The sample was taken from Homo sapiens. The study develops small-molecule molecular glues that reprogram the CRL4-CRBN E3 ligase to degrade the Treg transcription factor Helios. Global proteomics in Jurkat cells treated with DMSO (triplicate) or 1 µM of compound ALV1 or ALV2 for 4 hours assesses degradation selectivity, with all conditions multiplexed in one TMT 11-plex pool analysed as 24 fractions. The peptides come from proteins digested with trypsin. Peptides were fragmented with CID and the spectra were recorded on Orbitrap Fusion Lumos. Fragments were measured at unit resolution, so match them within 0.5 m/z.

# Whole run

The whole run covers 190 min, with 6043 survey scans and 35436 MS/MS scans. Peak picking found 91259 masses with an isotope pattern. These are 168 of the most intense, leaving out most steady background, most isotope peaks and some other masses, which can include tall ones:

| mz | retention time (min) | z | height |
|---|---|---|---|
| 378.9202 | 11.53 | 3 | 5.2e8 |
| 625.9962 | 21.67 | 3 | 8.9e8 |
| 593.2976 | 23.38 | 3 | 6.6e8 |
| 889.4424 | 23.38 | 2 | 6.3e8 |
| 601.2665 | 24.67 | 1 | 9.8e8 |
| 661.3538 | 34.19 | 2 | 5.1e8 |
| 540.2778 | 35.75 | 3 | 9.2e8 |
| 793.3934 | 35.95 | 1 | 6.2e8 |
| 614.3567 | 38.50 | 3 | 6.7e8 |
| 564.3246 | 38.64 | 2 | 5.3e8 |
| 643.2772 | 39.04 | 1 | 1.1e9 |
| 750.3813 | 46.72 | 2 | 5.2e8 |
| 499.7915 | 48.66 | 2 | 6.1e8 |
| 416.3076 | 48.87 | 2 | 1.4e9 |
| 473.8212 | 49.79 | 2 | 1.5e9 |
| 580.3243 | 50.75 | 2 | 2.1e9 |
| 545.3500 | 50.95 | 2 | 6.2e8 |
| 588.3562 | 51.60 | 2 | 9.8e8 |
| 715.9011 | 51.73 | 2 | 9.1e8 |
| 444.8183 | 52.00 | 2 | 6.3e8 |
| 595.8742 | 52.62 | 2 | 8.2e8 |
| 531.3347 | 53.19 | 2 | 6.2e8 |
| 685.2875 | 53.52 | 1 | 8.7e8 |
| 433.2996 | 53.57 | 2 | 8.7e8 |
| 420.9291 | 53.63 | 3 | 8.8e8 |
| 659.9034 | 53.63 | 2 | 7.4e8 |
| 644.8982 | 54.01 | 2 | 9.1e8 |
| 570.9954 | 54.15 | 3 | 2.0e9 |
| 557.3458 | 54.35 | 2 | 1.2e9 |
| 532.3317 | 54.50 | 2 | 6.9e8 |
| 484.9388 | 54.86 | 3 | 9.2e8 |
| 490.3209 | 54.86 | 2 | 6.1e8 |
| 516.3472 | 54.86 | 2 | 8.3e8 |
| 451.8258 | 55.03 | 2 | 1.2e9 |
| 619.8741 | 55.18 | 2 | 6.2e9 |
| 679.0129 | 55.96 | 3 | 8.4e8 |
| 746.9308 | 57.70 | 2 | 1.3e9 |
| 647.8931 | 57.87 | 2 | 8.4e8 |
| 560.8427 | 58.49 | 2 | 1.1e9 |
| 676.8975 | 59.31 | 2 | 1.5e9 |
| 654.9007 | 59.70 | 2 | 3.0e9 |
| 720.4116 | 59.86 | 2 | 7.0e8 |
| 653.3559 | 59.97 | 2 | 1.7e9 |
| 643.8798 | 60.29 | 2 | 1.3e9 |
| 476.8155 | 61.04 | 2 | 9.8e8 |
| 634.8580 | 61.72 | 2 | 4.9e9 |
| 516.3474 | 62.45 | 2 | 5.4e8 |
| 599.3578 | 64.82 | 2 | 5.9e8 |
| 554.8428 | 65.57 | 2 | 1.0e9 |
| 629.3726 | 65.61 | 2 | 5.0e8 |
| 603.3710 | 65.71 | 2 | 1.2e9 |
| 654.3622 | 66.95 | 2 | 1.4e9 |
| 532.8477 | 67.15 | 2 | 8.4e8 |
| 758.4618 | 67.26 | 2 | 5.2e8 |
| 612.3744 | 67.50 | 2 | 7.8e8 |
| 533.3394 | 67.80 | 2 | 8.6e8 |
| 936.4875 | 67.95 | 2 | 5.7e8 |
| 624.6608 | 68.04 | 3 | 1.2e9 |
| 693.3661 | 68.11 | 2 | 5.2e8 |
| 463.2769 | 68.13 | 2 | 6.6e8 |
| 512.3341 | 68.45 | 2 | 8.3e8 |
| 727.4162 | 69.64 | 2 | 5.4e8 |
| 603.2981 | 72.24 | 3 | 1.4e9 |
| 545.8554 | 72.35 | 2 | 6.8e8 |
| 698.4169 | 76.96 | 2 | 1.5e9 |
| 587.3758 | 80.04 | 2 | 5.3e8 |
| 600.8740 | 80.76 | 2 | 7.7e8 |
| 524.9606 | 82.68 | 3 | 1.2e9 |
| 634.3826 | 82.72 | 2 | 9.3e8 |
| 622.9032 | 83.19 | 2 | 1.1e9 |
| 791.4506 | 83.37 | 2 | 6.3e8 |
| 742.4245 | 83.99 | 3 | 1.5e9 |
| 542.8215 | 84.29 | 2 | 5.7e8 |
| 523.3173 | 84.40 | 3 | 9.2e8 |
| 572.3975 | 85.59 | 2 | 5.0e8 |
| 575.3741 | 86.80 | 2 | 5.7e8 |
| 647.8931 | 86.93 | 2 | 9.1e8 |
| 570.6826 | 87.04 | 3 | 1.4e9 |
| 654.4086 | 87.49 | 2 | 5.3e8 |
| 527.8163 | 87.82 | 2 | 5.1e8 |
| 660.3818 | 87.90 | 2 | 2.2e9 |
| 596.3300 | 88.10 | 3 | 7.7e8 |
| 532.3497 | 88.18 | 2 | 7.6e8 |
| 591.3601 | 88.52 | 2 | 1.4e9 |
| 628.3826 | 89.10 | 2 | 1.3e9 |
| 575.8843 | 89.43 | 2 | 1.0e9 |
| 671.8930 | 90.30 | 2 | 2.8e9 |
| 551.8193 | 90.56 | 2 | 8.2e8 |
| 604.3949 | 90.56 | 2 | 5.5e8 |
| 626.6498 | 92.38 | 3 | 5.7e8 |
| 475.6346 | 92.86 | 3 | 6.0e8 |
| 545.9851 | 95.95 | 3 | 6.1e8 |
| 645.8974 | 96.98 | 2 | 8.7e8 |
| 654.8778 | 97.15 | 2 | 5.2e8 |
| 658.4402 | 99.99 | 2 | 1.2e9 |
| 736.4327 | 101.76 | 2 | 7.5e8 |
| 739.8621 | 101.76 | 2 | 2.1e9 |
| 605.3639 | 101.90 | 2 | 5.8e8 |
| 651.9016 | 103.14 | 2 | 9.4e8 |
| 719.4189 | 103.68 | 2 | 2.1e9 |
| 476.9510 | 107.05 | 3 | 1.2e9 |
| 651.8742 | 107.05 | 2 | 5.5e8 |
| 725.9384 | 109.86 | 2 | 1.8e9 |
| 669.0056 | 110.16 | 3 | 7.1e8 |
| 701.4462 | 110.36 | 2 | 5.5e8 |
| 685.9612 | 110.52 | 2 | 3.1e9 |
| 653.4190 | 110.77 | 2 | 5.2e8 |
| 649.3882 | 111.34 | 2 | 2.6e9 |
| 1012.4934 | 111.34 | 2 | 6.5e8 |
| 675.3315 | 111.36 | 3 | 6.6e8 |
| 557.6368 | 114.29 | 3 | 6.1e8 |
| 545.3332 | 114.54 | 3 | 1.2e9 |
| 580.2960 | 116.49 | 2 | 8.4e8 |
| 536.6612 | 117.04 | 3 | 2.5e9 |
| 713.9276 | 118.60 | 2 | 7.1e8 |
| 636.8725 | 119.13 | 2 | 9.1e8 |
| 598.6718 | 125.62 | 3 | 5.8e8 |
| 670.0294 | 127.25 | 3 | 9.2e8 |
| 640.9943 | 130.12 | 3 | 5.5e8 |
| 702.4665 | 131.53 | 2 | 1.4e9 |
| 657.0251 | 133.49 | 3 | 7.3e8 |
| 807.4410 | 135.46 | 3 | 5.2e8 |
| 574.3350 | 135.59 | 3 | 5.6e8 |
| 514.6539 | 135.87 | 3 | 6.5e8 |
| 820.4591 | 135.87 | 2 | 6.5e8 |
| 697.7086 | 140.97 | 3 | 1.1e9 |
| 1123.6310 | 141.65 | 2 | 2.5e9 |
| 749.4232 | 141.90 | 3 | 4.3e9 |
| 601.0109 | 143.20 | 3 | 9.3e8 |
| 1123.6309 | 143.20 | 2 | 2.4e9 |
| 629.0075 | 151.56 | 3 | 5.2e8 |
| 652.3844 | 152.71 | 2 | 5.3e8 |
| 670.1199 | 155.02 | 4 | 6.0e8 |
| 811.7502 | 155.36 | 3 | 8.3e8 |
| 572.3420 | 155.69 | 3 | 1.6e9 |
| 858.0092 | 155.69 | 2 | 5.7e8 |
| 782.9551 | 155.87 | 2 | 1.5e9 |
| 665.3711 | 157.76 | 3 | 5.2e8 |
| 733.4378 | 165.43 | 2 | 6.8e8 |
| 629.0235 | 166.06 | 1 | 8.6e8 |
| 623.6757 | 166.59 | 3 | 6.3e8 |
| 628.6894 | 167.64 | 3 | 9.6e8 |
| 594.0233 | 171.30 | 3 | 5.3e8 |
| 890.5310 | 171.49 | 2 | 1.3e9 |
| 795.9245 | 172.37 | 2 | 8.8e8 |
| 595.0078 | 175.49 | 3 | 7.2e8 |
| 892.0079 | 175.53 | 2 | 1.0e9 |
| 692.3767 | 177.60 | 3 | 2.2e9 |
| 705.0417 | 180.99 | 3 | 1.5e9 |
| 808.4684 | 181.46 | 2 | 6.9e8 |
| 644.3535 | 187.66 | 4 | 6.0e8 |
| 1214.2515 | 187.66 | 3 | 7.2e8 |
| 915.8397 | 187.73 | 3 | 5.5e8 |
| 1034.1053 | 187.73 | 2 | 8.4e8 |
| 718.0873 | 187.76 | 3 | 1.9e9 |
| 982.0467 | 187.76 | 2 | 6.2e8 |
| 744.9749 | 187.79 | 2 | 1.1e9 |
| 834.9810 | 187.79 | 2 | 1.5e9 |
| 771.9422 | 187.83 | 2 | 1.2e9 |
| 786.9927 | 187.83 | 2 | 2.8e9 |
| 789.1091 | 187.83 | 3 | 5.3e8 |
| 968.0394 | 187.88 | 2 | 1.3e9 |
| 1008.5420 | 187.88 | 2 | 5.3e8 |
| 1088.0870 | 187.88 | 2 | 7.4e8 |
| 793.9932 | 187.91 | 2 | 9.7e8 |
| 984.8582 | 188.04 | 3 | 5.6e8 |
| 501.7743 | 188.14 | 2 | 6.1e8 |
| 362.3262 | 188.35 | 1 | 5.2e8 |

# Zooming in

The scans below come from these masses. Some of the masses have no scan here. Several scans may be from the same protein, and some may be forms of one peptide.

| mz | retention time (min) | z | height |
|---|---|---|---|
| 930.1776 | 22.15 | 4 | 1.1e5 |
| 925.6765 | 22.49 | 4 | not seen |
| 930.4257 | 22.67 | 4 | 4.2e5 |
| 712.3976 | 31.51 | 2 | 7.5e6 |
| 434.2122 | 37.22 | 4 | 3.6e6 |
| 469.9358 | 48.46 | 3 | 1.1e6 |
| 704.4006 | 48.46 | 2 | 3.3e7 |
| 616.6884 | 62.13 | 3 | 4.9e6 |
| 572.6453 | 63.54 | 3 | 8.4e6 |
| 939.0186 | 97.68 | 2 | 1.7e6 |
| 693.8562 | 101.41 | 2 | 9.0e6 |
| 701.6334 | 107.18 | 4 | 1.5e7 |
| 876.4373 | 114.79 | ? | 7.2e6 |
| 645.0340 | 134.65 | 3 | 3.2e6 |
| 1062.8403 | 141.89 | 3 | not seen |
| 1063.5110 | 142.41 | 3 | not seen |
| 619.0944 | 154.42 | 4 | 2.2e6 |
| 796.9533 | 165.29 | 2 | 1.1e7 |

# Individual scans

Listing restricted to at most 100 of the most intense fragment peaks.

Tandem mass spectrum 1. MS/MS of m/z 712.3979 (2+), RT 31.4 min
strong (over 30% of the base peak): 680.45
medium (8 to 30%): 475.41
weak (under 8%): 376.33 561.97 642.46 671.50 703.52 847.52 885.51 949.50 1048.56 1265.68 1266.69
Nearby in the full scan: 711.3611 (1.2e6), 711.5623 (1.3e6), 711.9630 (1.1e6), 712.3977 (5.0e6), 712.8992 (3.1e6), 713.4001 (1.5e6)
Matched peaks: 376.33 y1+, 475.41 y2+, 703.52 prec-H2O++, 847.52 y5+, 949.50 b6+, 1048.56 b7+
Leading candidate: (tmt)-SM(ox)IEQDVK(tmt)
Posterior probability: 65%
Other contenders: (tmt)-SLM(ox)EQDVK(tmt), 25%
The evidence is split between these peptides.
Source protein: TBC1 domain family member 5 (TBC1D5, Q92609), if the peptide is right

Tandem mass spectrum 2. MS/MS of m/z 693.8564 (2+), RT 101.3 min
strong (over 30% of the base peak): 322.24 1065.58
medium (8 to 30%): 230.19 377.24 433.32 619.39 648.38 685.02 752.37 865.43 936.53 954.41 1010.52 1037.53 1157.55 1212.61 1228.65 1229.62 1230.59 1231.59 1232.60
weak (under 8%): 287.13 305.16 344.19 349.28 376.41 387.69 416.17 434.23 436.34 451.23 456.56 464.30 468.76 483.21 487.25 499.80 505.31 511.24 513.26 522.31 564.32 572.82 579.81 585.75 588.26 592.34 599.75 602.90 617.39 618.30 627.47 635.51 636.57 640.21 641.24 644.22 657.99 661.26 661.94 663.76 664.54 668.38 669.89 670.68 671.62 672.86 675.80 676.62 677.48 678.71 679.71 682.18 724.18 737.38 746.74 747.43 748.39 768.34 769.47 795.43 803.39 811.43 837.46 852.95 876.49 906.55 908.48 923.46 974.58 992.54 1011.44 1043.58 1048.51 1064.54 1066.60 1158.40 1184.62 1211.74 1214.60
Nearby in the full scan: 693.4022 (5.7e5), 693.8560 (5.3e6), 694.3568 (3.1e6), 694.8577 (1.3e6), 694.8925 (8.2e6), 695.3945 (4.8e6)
Matched peaks: 305.16 y2-NH3+, 322.24 y2+, 349.28 a1+, 377.24 b1+, 433.32 y3-H2O+, 464.30 b2+, 505.31 y4-NH3+, 522.31 y4+, 564.32 a3+, 592.34 b3+, 617.39 y5-H2O+, 635.51 y5+, 636.57 y5+ iso1, 685.02 prec-H2O++, 752.37 b4+, 795.43 y6+, 837.46 a5+, 865.43 b5+, 923.46 y7+, 936.53 b6+, 1010.52 y8+, 1011.44 y8+ iso1, 1037.53 a7+, 1065.58 b7+, 1066.60 b7+ iso1, 1212.61 b8+
Leading candidate: (tmt)-FSQC(cam)LAEFR
Posterior probability: 99%
Source protein: Isoform 2 of Mesoderm induction early response protein 1 (MIER1, Q8N108-12)

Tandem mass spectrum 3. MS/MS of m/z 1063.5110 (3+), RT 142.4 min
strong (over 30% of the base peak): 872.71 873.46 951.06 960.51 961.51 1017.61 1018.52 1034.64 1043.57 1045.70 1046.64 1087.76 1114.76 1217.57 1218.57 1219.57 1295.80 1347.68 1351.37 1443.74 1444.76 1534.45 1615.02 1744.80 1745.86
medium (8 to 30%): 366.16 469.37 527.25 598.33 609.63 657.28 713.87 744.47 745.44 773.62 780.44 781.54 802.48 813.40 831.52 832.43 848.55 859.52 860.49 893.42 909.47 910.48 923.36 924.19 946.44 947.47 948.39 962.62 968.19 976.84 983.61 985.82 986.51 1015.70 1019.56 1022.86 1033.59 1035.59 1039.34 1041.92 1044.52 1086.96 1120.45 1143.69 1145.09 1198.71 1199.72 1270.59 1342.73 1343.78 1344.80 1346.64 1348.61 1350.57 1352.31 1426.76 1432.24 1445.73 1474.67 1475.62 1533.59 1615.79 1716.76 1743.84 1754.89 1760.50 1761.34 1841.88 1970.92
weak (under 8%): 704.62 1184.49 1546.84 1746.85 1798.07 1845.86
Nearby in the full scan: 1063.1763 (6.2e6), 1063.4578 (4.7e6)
Matched peaks: 469.37 y3+, 598.33 y4+, 744.47 b6+, 773.62 y14++, 802.48 y6+, 813.40 b7-H2O+, 831.52 b7+, 832.43 b7+ iso1, 859.52 y7+, 872.71 y16++, 923.36 y17++, 946.44 y8+, 947.47 y8+ iso1, 960.51 b8+, 985.82 b18++, 1033.59 y9+ or a9+, 1043.57 b9-H2O+, 1044.52 b9-H2O+ iso1, 1120.45 y10+, 1217.57 y11+, 1342.73 b12+, 1346.64 y12+, 1443.74 b13+ or y28++, 1474.67 y13+, 1475.62 y13+ iso1, 1743.84 y16+
Leading candidate: (tmt)-AIGSGESETPPSTPTAQEPSSSGGFEFFR with an M+2 precursor
Posterior probability: 55%
Other contenders: (tmt)-AIGSGESETPPSTPTAQ(deam)EPSSSGGFEFFR with an M+1 precursor, 40%
A deamidated peptide is hard to tell from a heavier isotope of the unmodified one.
Source protein: Guanine nucleotide exchange factor subunit RIC1 (RIC1, Q4ADV7)

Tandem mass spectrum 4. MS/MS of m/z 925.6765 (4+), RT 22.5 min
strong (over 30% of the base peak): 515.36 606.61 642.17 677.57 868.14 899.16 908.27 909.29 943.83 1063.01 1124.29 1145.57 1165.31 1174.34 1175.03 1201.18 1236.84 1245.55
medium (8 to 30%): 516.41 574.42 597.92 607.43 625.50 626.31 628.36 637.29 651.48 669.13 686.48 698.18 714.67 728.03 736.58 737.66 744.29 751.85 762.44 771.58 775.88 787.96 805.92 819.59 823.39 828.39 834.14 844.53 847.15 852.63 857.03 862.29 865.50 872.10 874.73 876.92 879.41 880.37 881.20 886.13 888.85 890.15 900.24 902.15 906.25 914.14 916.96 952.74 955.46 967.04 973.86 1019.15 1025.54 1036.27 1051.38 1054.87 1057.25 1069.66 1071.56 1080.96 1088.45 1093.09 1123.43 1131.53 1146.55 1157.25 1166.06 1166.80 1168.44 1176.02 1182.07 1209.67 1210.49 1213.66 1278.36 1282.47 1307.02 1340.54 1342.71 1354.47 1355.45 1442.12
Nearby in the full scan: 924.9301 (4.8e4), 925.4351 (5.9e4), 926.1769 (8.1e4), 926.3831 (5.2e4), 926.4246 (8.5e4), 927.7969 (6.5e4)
Matched peaks: 515.36 y4+, 516.41 y4+ iso1, 606.61 y10++, 642.17 b12++, 677.57 b13++, 728.03 b14++, 762.44 b6+, 771.58 b15++, 908.27 y16++, 943.83 b18++, 1088.45 b10+, 1123.43 y20++, 1145.57 b11+, 1146.55 b11+ iso1, 1174.34 y21++, 1209.67 y22++, 1278.36 y23++, 1282.47 b12+
Leading candidate: (tmt)-SDTATGGES(-h2o)AGHATSSQEPSGC(cam)SDQRPAEDLNIR
Posterior probability: 15%
Other contenders: (tmt)-SDTATGGE(-h2o)SAGHATSSQEPSGC(cam)SDQRPAEDLNIR, 10%; (tmt)-SD(-h2o)TATGGESAGHATSSQEPSGC(cam)SDQRPAEDLNIR, 5%
The fragments leave the site open.
Source protein: UBX domain-containing protein 4 (UBXN4, Q92575), if the peptide is right

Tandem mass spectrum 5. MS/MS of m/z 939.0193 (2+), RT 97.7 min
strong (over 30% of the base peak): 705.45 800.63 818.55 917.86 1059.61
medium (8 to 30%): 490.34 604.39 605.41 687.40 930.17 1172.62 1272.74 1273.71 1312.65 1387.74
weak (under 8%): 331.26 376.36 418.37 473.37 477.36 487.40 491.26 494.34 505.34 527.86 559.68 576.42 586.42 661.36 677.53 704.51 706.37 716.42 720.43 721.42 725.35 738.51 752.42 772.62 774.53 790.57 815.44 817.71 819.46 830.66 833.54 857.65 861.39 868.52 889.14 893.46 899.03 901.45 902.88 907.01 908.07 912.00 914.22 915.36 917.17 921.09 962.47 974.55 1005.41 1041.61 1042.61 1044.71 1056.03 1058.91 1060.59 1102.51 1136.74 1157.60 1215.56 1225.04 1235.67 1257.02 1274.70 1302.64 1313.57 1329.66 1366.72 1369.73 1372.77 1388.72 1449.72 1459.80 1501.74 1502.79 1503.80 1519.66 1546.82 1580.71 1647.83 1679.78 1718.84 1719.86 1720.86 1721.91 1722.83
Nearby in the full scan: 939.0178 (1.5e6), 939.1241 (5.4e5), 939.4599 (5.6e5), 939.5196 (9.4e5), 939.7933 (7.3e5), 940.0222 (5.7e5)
Matched peaks: 376.36 y1+, 418.37 b2+, 473.37 y2-NH3+, 490.34 y2+, 491.26 y2+ iso1, 505.34 b3+, 576.42 a4+, 586.42 b4-H2O+, 604.39 b4+, 605.41 y3+, 687.40 b5-H2O+, 705.45 b5+, 706.37 b5+ iso1, 720.43 y4+, 721.42 y4+ iso1, 790.57 a6+, 800.63 b6-H2O+, 818.55 b6+, 819.46 b6+ iso1, 833.54 y5+, 930.17 prec-H2O++, 962.47 y6+, 1041.61 y7-H2O+, 1042.61 y7-NH3+, 1044.71 b8+, 1059.61 y7+, 1060.59 y7+ iso1, 1157.60 b9+, 1172.62 y8+, 1272.74 b10+, 1273.71 y9+, 1274.70 y9+ iso1, 1372.77 y10+, 1387.74 b11+, 1388.72 b11+ iso1, 1459.80 y11+, 1501.74 b12+, 1502.79 b12+ iso1, 1546.82 y12+
Leading candidate: (tmt)-TSSVTIPELDDNK(tmt)
Posterior probability: 99%
Source protein: Adenomatous polyposis coli protein (APC, P25054)

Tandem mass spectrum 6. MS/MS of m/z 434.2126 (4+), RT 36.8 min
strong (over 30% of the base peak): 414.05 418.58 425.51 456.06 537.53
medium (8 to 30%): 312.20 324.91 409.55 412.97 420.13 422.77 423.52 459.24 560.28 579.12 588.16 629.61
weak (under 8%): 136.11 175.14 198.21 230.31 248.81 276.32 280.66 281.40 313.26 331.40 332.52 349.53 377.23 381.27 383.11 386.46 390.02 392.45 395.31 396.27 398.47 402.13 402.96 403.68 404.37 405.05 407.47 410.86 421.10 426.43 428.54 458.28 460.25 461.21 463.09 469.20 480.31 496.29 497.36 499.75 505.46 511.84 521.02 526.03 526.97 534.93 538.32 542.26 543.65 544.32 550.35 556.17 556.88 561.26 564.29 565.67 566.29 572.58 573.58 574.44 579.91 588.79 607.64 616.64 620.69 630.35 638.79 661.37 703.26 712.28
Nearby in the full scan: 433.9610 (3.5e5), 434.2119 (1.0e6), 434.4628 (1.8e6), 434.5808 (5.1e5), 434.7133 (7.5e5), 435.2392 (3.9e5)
Matched peaks: 175.14 y1+, 312.20 y2+, 324.91 b3++, 412.97 y6++, 456.06 b5++, 459.24 y3+, 460.25 y3+ iso1, 537.53 b6++, 560.28 y4+, 561.26 y4+ iso1, 588.16 b7++, 629.61 b8-H2O++
Leading candidate: (tmt)-RFDFDYTTM(ox)HR
Posterior probability: 99%
Source protein: Ubiquitin carboxyl-terminal hydrolase 47 (USP47, Q96K76)

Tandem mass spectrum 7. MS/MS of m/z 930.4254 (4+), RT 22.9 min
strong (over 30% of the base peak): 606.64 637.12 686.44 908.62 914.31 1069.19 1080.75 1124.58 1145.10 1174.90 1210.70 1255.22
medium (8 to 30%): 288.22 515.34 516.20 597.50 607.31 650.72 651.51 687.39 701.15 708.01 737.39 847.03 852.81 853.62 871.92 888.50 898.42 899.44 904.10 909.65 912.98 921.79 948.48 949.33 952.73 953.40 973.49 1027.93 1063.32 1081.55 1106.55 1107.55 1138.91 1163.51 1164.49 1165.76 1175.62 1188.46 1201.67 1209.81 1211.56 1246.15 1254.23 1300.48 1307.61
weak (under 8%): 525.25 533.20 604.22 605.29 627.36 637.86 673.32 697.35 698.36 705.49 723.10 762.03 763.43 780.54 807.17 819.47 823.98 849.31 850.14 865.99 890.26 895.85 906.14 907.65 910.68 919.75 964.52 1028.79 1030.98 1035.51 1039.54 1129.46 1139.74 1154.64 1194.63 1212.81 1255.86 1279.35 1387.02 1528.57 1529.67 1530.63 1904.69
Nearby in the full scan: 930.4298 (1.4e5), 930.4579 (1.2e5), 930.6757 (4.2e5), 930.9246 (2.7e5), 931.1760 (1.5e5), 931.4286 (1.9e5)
Matched peaks: 288.22 y2+, 515.34 b3-H2O+, 533.20 b3+, 604.22 b4+, 606.64 y10++, 650.72 b12++, 686.44 b13++, 705.49 b5+, 708.01 y12++, 780.54 b15++, 819.47 b7+, 823.98 b16++, 852.81 y23+++, 871.92 y24+++, 908.62 y16++, 948.48 b8+, 952.73 b18++, 1027.93 y18-H2O++, 1035.51 b9+, 1080.75 y19++, 1106.55 b10+, 1107.55 b10+ iso1, 1163.51 b11+, 1165.76 y21-H2O++, 1174.90 y21++, 1194.63 y10-H2O+, 1254.23 b24++, 1300.48 b12+
Leading candidate: (tmt)-SDTATGGESAGHATSSQEPSGC(cam)SDQRPAEDLN(deam)IR
Posterior probability: 55%
Other contenders: (tmt)-SDTATGGESAGHATSSQEPSGC(cam)SDQ(deam)RPAEDLNIR, 25%; (tmt)-SDTATGGESAGHATSSQ(deam)EPSGC(cam)SDQRPAEDLNIR, 10%
The fragments leave the site open.
Source protein: UBX domain-containing protein 4 (UBXN4, Q92575)

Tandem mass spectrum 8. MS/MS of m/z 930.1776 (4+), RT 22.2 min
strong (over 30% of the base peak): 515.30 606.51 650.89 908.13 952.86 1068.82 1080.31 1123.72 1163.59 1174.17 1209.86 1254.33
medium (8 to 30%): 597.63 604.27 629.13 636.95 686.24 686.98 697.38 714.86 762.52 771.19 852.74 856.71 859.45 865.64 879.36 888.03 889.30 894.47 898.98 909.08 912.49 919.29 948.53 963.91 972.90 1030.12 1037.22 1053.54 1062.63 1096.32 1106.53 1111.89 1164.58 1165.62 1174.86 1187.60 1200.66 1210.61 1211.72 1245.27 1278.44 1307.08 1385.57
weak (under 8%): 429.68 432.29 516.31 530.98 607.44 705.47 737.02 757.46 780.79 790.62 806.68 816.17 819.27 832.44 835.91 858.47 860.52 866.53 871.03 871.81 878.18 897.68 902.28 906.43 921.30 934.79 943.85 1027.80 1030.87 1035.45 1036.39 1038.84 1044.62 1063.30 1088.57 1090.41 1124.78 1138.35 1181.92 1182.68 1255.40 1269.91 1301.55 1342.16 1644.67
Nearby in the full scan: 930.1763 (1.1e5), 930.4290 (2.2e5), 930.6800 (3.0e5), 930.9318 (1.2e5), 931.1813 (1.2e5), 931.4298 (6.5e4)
Matched peaks: 432.29 b2+, 515.30 y4+, 516.31 y4+ iso1, 604.27 b4+, 606.51 y10++, 650.89 b12++, 686.24 b13++, 705.47 b5+, 737.02 b14++, 762.52 b6+, 819.27 b7+, 852.74 y23+++, 859.45 y15++, 888.03 b17++, 908.13 y16++, 948.53 b8+, 952.86 b18++, 972.90 y17++, 1035.45 b9+, 1044.62 b20++, 1062.63 y31+++ or b30-H2O+++, 1068.82 b30+++, 1080.31 y19++, 1088.57 b10-H2O+, 1096.32 y32+++, 1106.53 b10+, 1123.72 y20++, 1163.59 b11+, 1164.58 b11+ iso1, 1174.17 y21++, 1187.60 b23-H2O++, 1200.66 y22-H2O++, 1209.86 y22++, 1245.27 b24-H2O++, 1254.33 b24++, 1278.44 y23++, 1307.08 y24++, 1342.16 y25++, 1385.57 y26++
Leading candidate: (tmt)-SDTATGGESAGHATSSQEPSGC(cam)SDQRPAEDLNIR
Posterior probability: 99%
Source protein: UBX domain-containing protein 4 (UBXN4, Q92575)

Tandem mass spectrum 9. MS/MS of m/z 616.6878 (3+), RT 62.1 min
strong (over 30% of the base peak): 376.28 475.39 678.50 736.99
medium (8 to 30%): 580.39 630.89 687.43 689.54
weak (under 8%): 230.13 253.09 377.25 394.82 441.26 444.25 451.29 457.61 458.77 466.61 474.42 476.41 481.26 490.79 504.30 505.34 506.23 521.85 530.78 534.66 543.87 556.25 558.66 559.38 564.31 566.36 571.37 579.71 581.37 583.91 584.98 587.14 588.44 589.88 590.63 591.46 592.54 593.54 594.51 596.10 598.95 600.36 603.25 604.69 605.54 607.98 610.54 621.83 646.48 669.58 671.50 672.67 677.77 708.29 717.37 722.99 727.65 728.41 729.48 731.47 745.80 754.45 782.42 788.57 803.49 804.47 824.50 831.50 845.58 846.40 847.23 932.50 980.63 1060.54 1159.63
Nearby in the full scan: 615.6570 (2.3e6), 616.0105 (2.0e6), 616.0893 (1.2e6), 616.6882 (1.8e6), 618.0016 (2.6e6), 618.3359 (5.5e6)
Matched peaks: 376.28 y1+, 377.25 y1+ iso1, 475.39 y2+, 476.41 y2+ iso1, 521.85 b8-H2O++, 530.78 b8++, 580.39 b9++, 588.44 y3+, 621.83 b10-H2O++, 630.89 b10++, 678.50 b11-H2O++, 687.43 b11++, 689.54 y4+, 736.99 b12++, 788.57 y5+, 831.50 b6+
Leading candidate: (tmt)-SEAEANTQVTLVK(tmt)
Posterior probability: 99%
Source protein: OTU domain-containing protein 3 (OTUD3, Q5T2D3)

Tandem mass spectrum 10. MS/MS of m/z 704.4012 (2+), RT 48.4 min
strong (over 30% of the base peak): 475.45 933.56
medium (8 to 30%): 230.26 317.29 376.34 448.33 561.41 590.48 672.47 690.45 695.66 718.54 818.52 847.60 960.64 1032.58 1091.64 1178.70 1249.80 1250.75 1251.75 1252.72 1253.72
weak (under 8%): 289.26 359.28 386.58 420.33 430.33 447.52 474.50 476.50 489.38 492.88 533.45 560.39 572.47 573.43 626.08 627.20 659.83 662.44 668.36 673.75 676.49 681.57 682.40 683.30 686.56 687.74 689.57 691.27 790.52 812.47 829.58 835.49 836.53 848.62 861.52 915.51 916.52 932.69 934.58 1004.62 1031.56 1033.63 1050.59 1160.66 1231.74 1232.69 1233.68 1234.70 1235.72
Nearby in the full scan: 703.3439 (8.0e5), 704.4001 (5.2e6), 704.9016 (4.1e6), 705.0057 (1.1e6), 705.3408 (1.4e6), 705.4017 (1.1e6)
Matched peaks: 289.26 a1+, 317.29 b1+, 376.34 y1+, 420.33 a2+, 430.33 b2-H2O+, 448.33 b2+, 475.45 y2+, 476.50 y2+ iso1, 533.45 a3+, 561.41 b3+, 590.48 y3+, 662.44 a4+, 672.47 b4-H2O+, 690.45 b4+, 691.27 b4+ iso1, 695.66 prec-H2O++, 718.54 y4+, 818.52 b5+, 829.58 y5-H2O+, 847.60 y5+, 848.62 y5+ iso1, 915.51 b6-H2O+, 933.56 b6+, 934.58 b6+ iso1, 960.64 y6+, 1032.58 b7+, 1033.63 b7+ iso1, 1091.64 y7+
Leading candidate: (tmt)-SMIEQDVK(tmt)
Posterior probability: 99%
Source protein: TBC1 domain family member 5 (TBC1D5, Q92609)

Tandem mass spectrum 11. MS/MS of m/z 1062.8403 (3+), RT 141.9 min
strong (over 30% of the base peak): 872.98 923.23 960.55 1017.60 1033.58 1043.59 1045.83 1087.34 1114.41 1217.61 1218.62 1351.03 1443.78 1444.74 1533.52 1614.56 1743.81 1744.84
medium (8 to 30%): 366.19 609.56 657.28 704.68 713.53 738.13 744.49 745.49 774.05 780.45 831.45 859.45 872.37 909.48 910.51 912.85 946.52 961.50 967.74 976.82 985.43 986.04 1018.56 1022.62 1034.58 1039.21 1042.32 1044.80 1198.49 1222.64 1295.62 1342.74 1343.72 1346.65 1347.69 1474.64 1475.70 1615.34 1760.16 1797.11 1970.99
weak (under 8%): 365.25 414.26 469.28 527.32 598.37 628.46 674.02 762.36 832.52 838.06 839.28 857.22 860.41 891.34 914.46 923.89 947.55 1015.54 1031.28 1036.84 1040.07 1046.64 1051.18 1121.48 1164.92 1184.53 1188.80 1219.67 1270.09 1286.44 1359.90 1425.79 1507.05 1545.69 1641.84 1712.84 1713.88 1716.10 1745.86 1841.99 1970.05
Matched peaks: 414.26 b2+, 469.28 y3+, 598.37 y4+, 609.56 y11++, 674.02 y12++, 738.13 y13++, 744.49 b6+, 831.45 b7+, 832.52 b7+ iso1, 857.22 b16++, 859.45 y7+, 860.41 y7+ iso1, 872.37 y16++, 923.23 y17++, 946.52 y8+, 947.55 y8+ iso1, 960.55 b8+, 961.50 b8+ iso1, 976.82 b18-H2O++, 985.43 b18++, 1033.58 y9+, 1034.58 y9+ iso1, 1043.59 b9-H2O+, 1114.41 y21++, 1217.61 y11+, 1218.62 y11+ iso1, 1342.74 b12+, 1343.72 b12+ iso1, 1346.65 y12+, 1347.69 y12+ iso1, 1359.90 b26++, 1425.79 b13-H2O+, 1443.78 b13+ or y28++, 1474.64 y13+, 1475.70 y13+ iso1, 1507.05 b28++, 1545.69 y14+, 1641.84 b15+, 1712.84 b16+, 1713.88 b16+ iso1, 1743.81 y16+, 1744.84 y16+ iso1, 1970.05 b18+, 1970.99 b18+ iso1
Leading candidate: (tmt)-AIGSGESETPPSTPTAQEPSSSGGFEFFR
Posterior probability: 99%
Source protein: Guanine nucleotide exchange factor subunit RIC1 (RIC1, Q4ADV7)

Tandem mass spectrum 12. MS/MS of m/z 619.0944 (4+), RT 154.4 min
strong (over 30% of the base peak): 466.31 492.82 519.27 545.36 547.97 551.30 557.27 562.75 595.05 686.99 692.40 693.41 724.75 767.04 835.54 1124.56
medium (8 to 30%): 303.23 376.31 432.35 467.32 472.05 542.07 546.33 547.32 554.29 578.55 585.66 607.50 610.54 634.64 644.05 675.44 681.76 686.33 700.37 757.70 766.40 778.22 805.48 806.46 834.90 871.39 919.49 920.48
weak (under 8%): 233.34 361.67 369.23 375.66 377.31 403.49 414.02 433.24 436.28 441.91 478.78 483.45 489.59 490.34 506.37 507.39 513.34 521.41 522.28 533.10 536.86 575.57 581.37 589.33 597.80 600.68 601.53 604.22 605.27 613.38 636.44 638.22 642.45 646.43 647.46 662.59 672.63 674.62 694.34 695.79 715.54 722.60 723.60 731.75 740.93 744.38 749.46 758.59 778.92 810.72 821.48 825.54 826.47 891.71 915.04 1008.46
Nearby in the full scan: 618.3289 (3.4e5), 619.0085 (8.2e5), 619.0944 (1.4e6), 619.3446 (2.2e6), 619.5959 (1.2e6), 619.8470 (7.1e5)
Matched peaks: nothing assigned
Leading candidate: no reliable match

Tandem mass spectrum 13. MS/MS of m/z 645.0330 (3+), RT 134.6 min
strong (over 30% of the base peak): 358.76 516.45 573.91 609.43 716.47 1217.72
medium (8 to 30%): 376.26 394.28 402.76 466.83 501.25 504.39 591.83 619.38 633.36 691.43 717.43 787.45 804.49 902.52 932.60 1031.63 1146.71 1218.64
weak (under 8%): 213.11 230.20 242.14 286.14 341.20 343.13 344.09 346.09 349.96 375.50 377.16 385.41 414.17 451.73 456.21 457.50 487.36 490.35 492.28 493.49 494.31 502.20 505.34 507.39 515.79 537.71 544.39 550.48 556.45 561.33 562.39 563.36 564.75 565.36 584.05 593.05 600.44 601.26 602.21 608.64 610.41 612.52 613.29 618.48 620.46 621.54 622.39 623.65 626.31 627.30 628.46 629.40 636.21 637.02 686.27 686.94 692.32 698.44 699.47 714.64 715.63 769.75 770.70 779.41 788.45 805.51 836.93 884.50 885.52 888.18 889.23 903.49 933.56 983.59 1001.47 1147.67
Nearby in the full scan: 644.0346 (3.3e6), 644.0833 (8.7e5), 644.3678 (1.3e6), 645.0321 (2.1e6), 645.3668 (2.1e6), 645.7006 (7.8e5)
Matched peaks: 358.76 y4++, 376.26 y1+, 377.16 y1+ iso1, 394.28 y5++, 402.76 b5++, 451.73 y6++, 466.83 b6++, 487.36 y2-NH3+, 501.25 y7++, 504.39 y2+, 505.34 y2+ iso1, 516.45 b7++ or a3+, 544.39 b3+, 573.91 b8++, 609.43 b9++, 619.38 y3+, 620.46 y3+ iso1, 691.43 b4+, 692.32 b4+ iso1, 698.44 y4-H2O+, 716.47 y4+, 717.43 y4+ iso1, 779.41 b12++, 787.45 y5+, 788.45 y5+ iso1, 804.49 b5+, 805.51 b5+ iso1, 902.52 y6+, 903.49 y6+ iso1, 932.60 b6+, 933.56 b6+ iso1, 983.59 y7-H2O+, 1031.63 b7+, 1146.71 b8+, 1147.67 b8+ iso1, 1217.72 b9+, 1218.64 b9+ iso1
Leading candidate: (tmt)-LNSFIQVDAPDQK(tmt)
Posterior probability: 99%
Source protein: Adenomatous polyposis coli protein (APC, P25054)

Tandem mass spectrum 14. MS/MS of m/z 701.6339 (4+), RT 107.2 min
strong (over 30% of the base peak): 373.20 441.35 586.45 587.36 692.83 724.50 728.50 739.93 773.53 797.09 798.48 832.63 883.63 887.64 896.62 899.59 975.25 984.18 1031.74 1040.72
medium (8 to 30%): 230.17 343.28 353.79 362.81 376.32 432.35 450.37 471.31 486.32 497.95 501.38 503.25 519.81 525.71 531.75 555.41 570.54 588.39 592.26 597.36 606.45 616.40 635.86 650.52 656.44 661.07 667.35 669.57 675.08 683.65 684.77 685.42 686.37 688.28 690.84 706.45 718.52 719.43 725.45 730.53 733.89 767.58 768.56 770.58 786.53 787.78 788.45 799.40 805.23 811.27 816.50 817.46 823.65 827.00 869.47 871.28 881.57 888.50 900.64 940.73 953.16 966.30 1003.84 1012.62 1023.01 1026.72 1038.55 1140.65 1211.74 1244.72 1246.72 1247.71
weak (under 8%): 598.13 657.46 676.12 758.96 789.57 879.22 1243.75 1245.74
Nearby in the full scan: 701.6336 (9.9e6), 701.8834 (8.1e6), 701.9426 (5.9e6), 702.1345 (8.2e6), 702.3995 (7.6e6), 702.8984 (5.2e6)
Matched peaks: 343.28 b1+, 373.20 y3+, 486.32 y4+, 501.38 b3+, 519.81 y9++, 587.36 y5+, 588.39 y5+ iso1, 675.08 b11++, 684.77 y12++, 685.42 b5+, 686.37 b5+ iso1, 706.45 y6-H2O+, 718.52 b12++, 724.50 y6+, 725.45 y6+ iso1, 728.50 y13++, 739.93 b19+++, 773.53 b20+++, 797.09 y14++, 798.48 b6+ or b13++, 827.00 b14++, 832.63 y15++, 881.57 b7-H2O+, 883.63 b15++, 896.62 y16++, 899.59 b7+, 900.64 b7+ iso1, 940.73 b16++, 953.16 y17++, 975.25 b17-H2O++, 984.18 b17++, 1012.62 b8+, 1031.74 b18-H2O++, 1038.55 y9+, 1040.72 b18++, 1140.65 b9+, 1211.74 b10+
Leading candidate: (tmt)-LGTPSLTLQAHSC(cam)GINSLHTLPTR
Posterior probability: 99%
Source protein: tRNA (34-2'-O)-methyltransferase regulator WDR6 (WDR6, Q9NNW5)

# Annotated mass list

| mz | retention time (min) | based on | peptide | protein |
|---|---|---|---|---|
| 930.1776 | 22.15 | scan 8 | (tmt)-SDTATGGESAGHATSSQEPSGC(cam)SDQRPAEDLNIR | UBXN4 |
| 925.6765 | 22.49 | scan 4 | (tmt)-SDTATGGES(-h2o)AGHATSSQEPSGC(cam)SDQRPAEDLNIR (only a guess) | UBXN4, if the peptide is right |
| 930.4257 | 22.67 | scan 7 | (tmt)-SDTATGGESAGHATSSQEPSGC(cam)SDQRPAEDLN(deam)IR (site uncertain) | UBXN4 |
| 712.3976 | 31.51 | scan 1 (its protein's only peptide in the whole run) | (tmt)-SM(ox)IEQDVK(tmt) (uncertain) | TBC1D5, if the peptide is right (rests on one peptide) |
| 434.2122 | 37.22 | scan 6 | (tmt)-RFDFDYTTM(ox)HR | USP47 |
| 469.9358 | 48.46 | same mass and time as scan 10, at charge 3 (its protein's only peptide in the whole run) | (tmt)-SMIEQDVK(tmt) | TBC1D5 (rests on one peptide) |
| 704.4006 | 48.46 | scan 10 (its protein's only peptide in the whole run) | (tmt)-SMIEQDVK(tmt) | TBC1D5 (rests on one peptide) |
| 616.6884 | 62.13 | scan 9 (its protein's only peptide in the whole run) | (tmt)-SEAEANTQVTLVK(tmt) | OTUD3 (rests on one peptide) |
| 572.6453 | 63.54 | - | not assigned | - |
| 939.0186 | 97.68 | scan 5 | (tmt)-TSSVTIPELDDNK(tmt) | APC |
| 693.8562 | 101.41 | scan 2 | (tmt)-FSQC(cam)LAEFR | MIER1 |
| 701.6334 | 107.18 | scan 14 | (tmt)-LGTPSLTLQAHSC(cam)GINSLHTLPTR | WDR6 |
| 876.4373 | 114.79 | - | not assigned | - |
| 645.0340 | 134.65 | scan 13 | (tmt)-LNSFIQVDAPDQK(tmt) | APC |
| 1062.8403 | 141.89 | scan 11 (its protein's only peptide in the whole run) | (tmt)-AIGSGESETPPSTPTAQEPSSSGGFEFFR | RIC1 (rests on one peptide) |
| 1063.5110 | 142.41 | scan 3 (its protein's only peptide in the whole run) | (tmt)-AIGSGESETPPSTPTAQEPSSSGGFEFFR with an M+2 precursor (uncertain) | RIC1 (rests on one peptide) |
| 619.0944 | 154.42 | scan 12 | not assigned | - |
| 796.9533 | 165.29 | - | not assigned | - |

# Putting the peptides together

- Scans 5 and 13: 2 peptides of Adenomatous polyposis coli protein (APC, P25054). These scans cover residues 1705-1717 and 2722-2734 of its 2843 residues.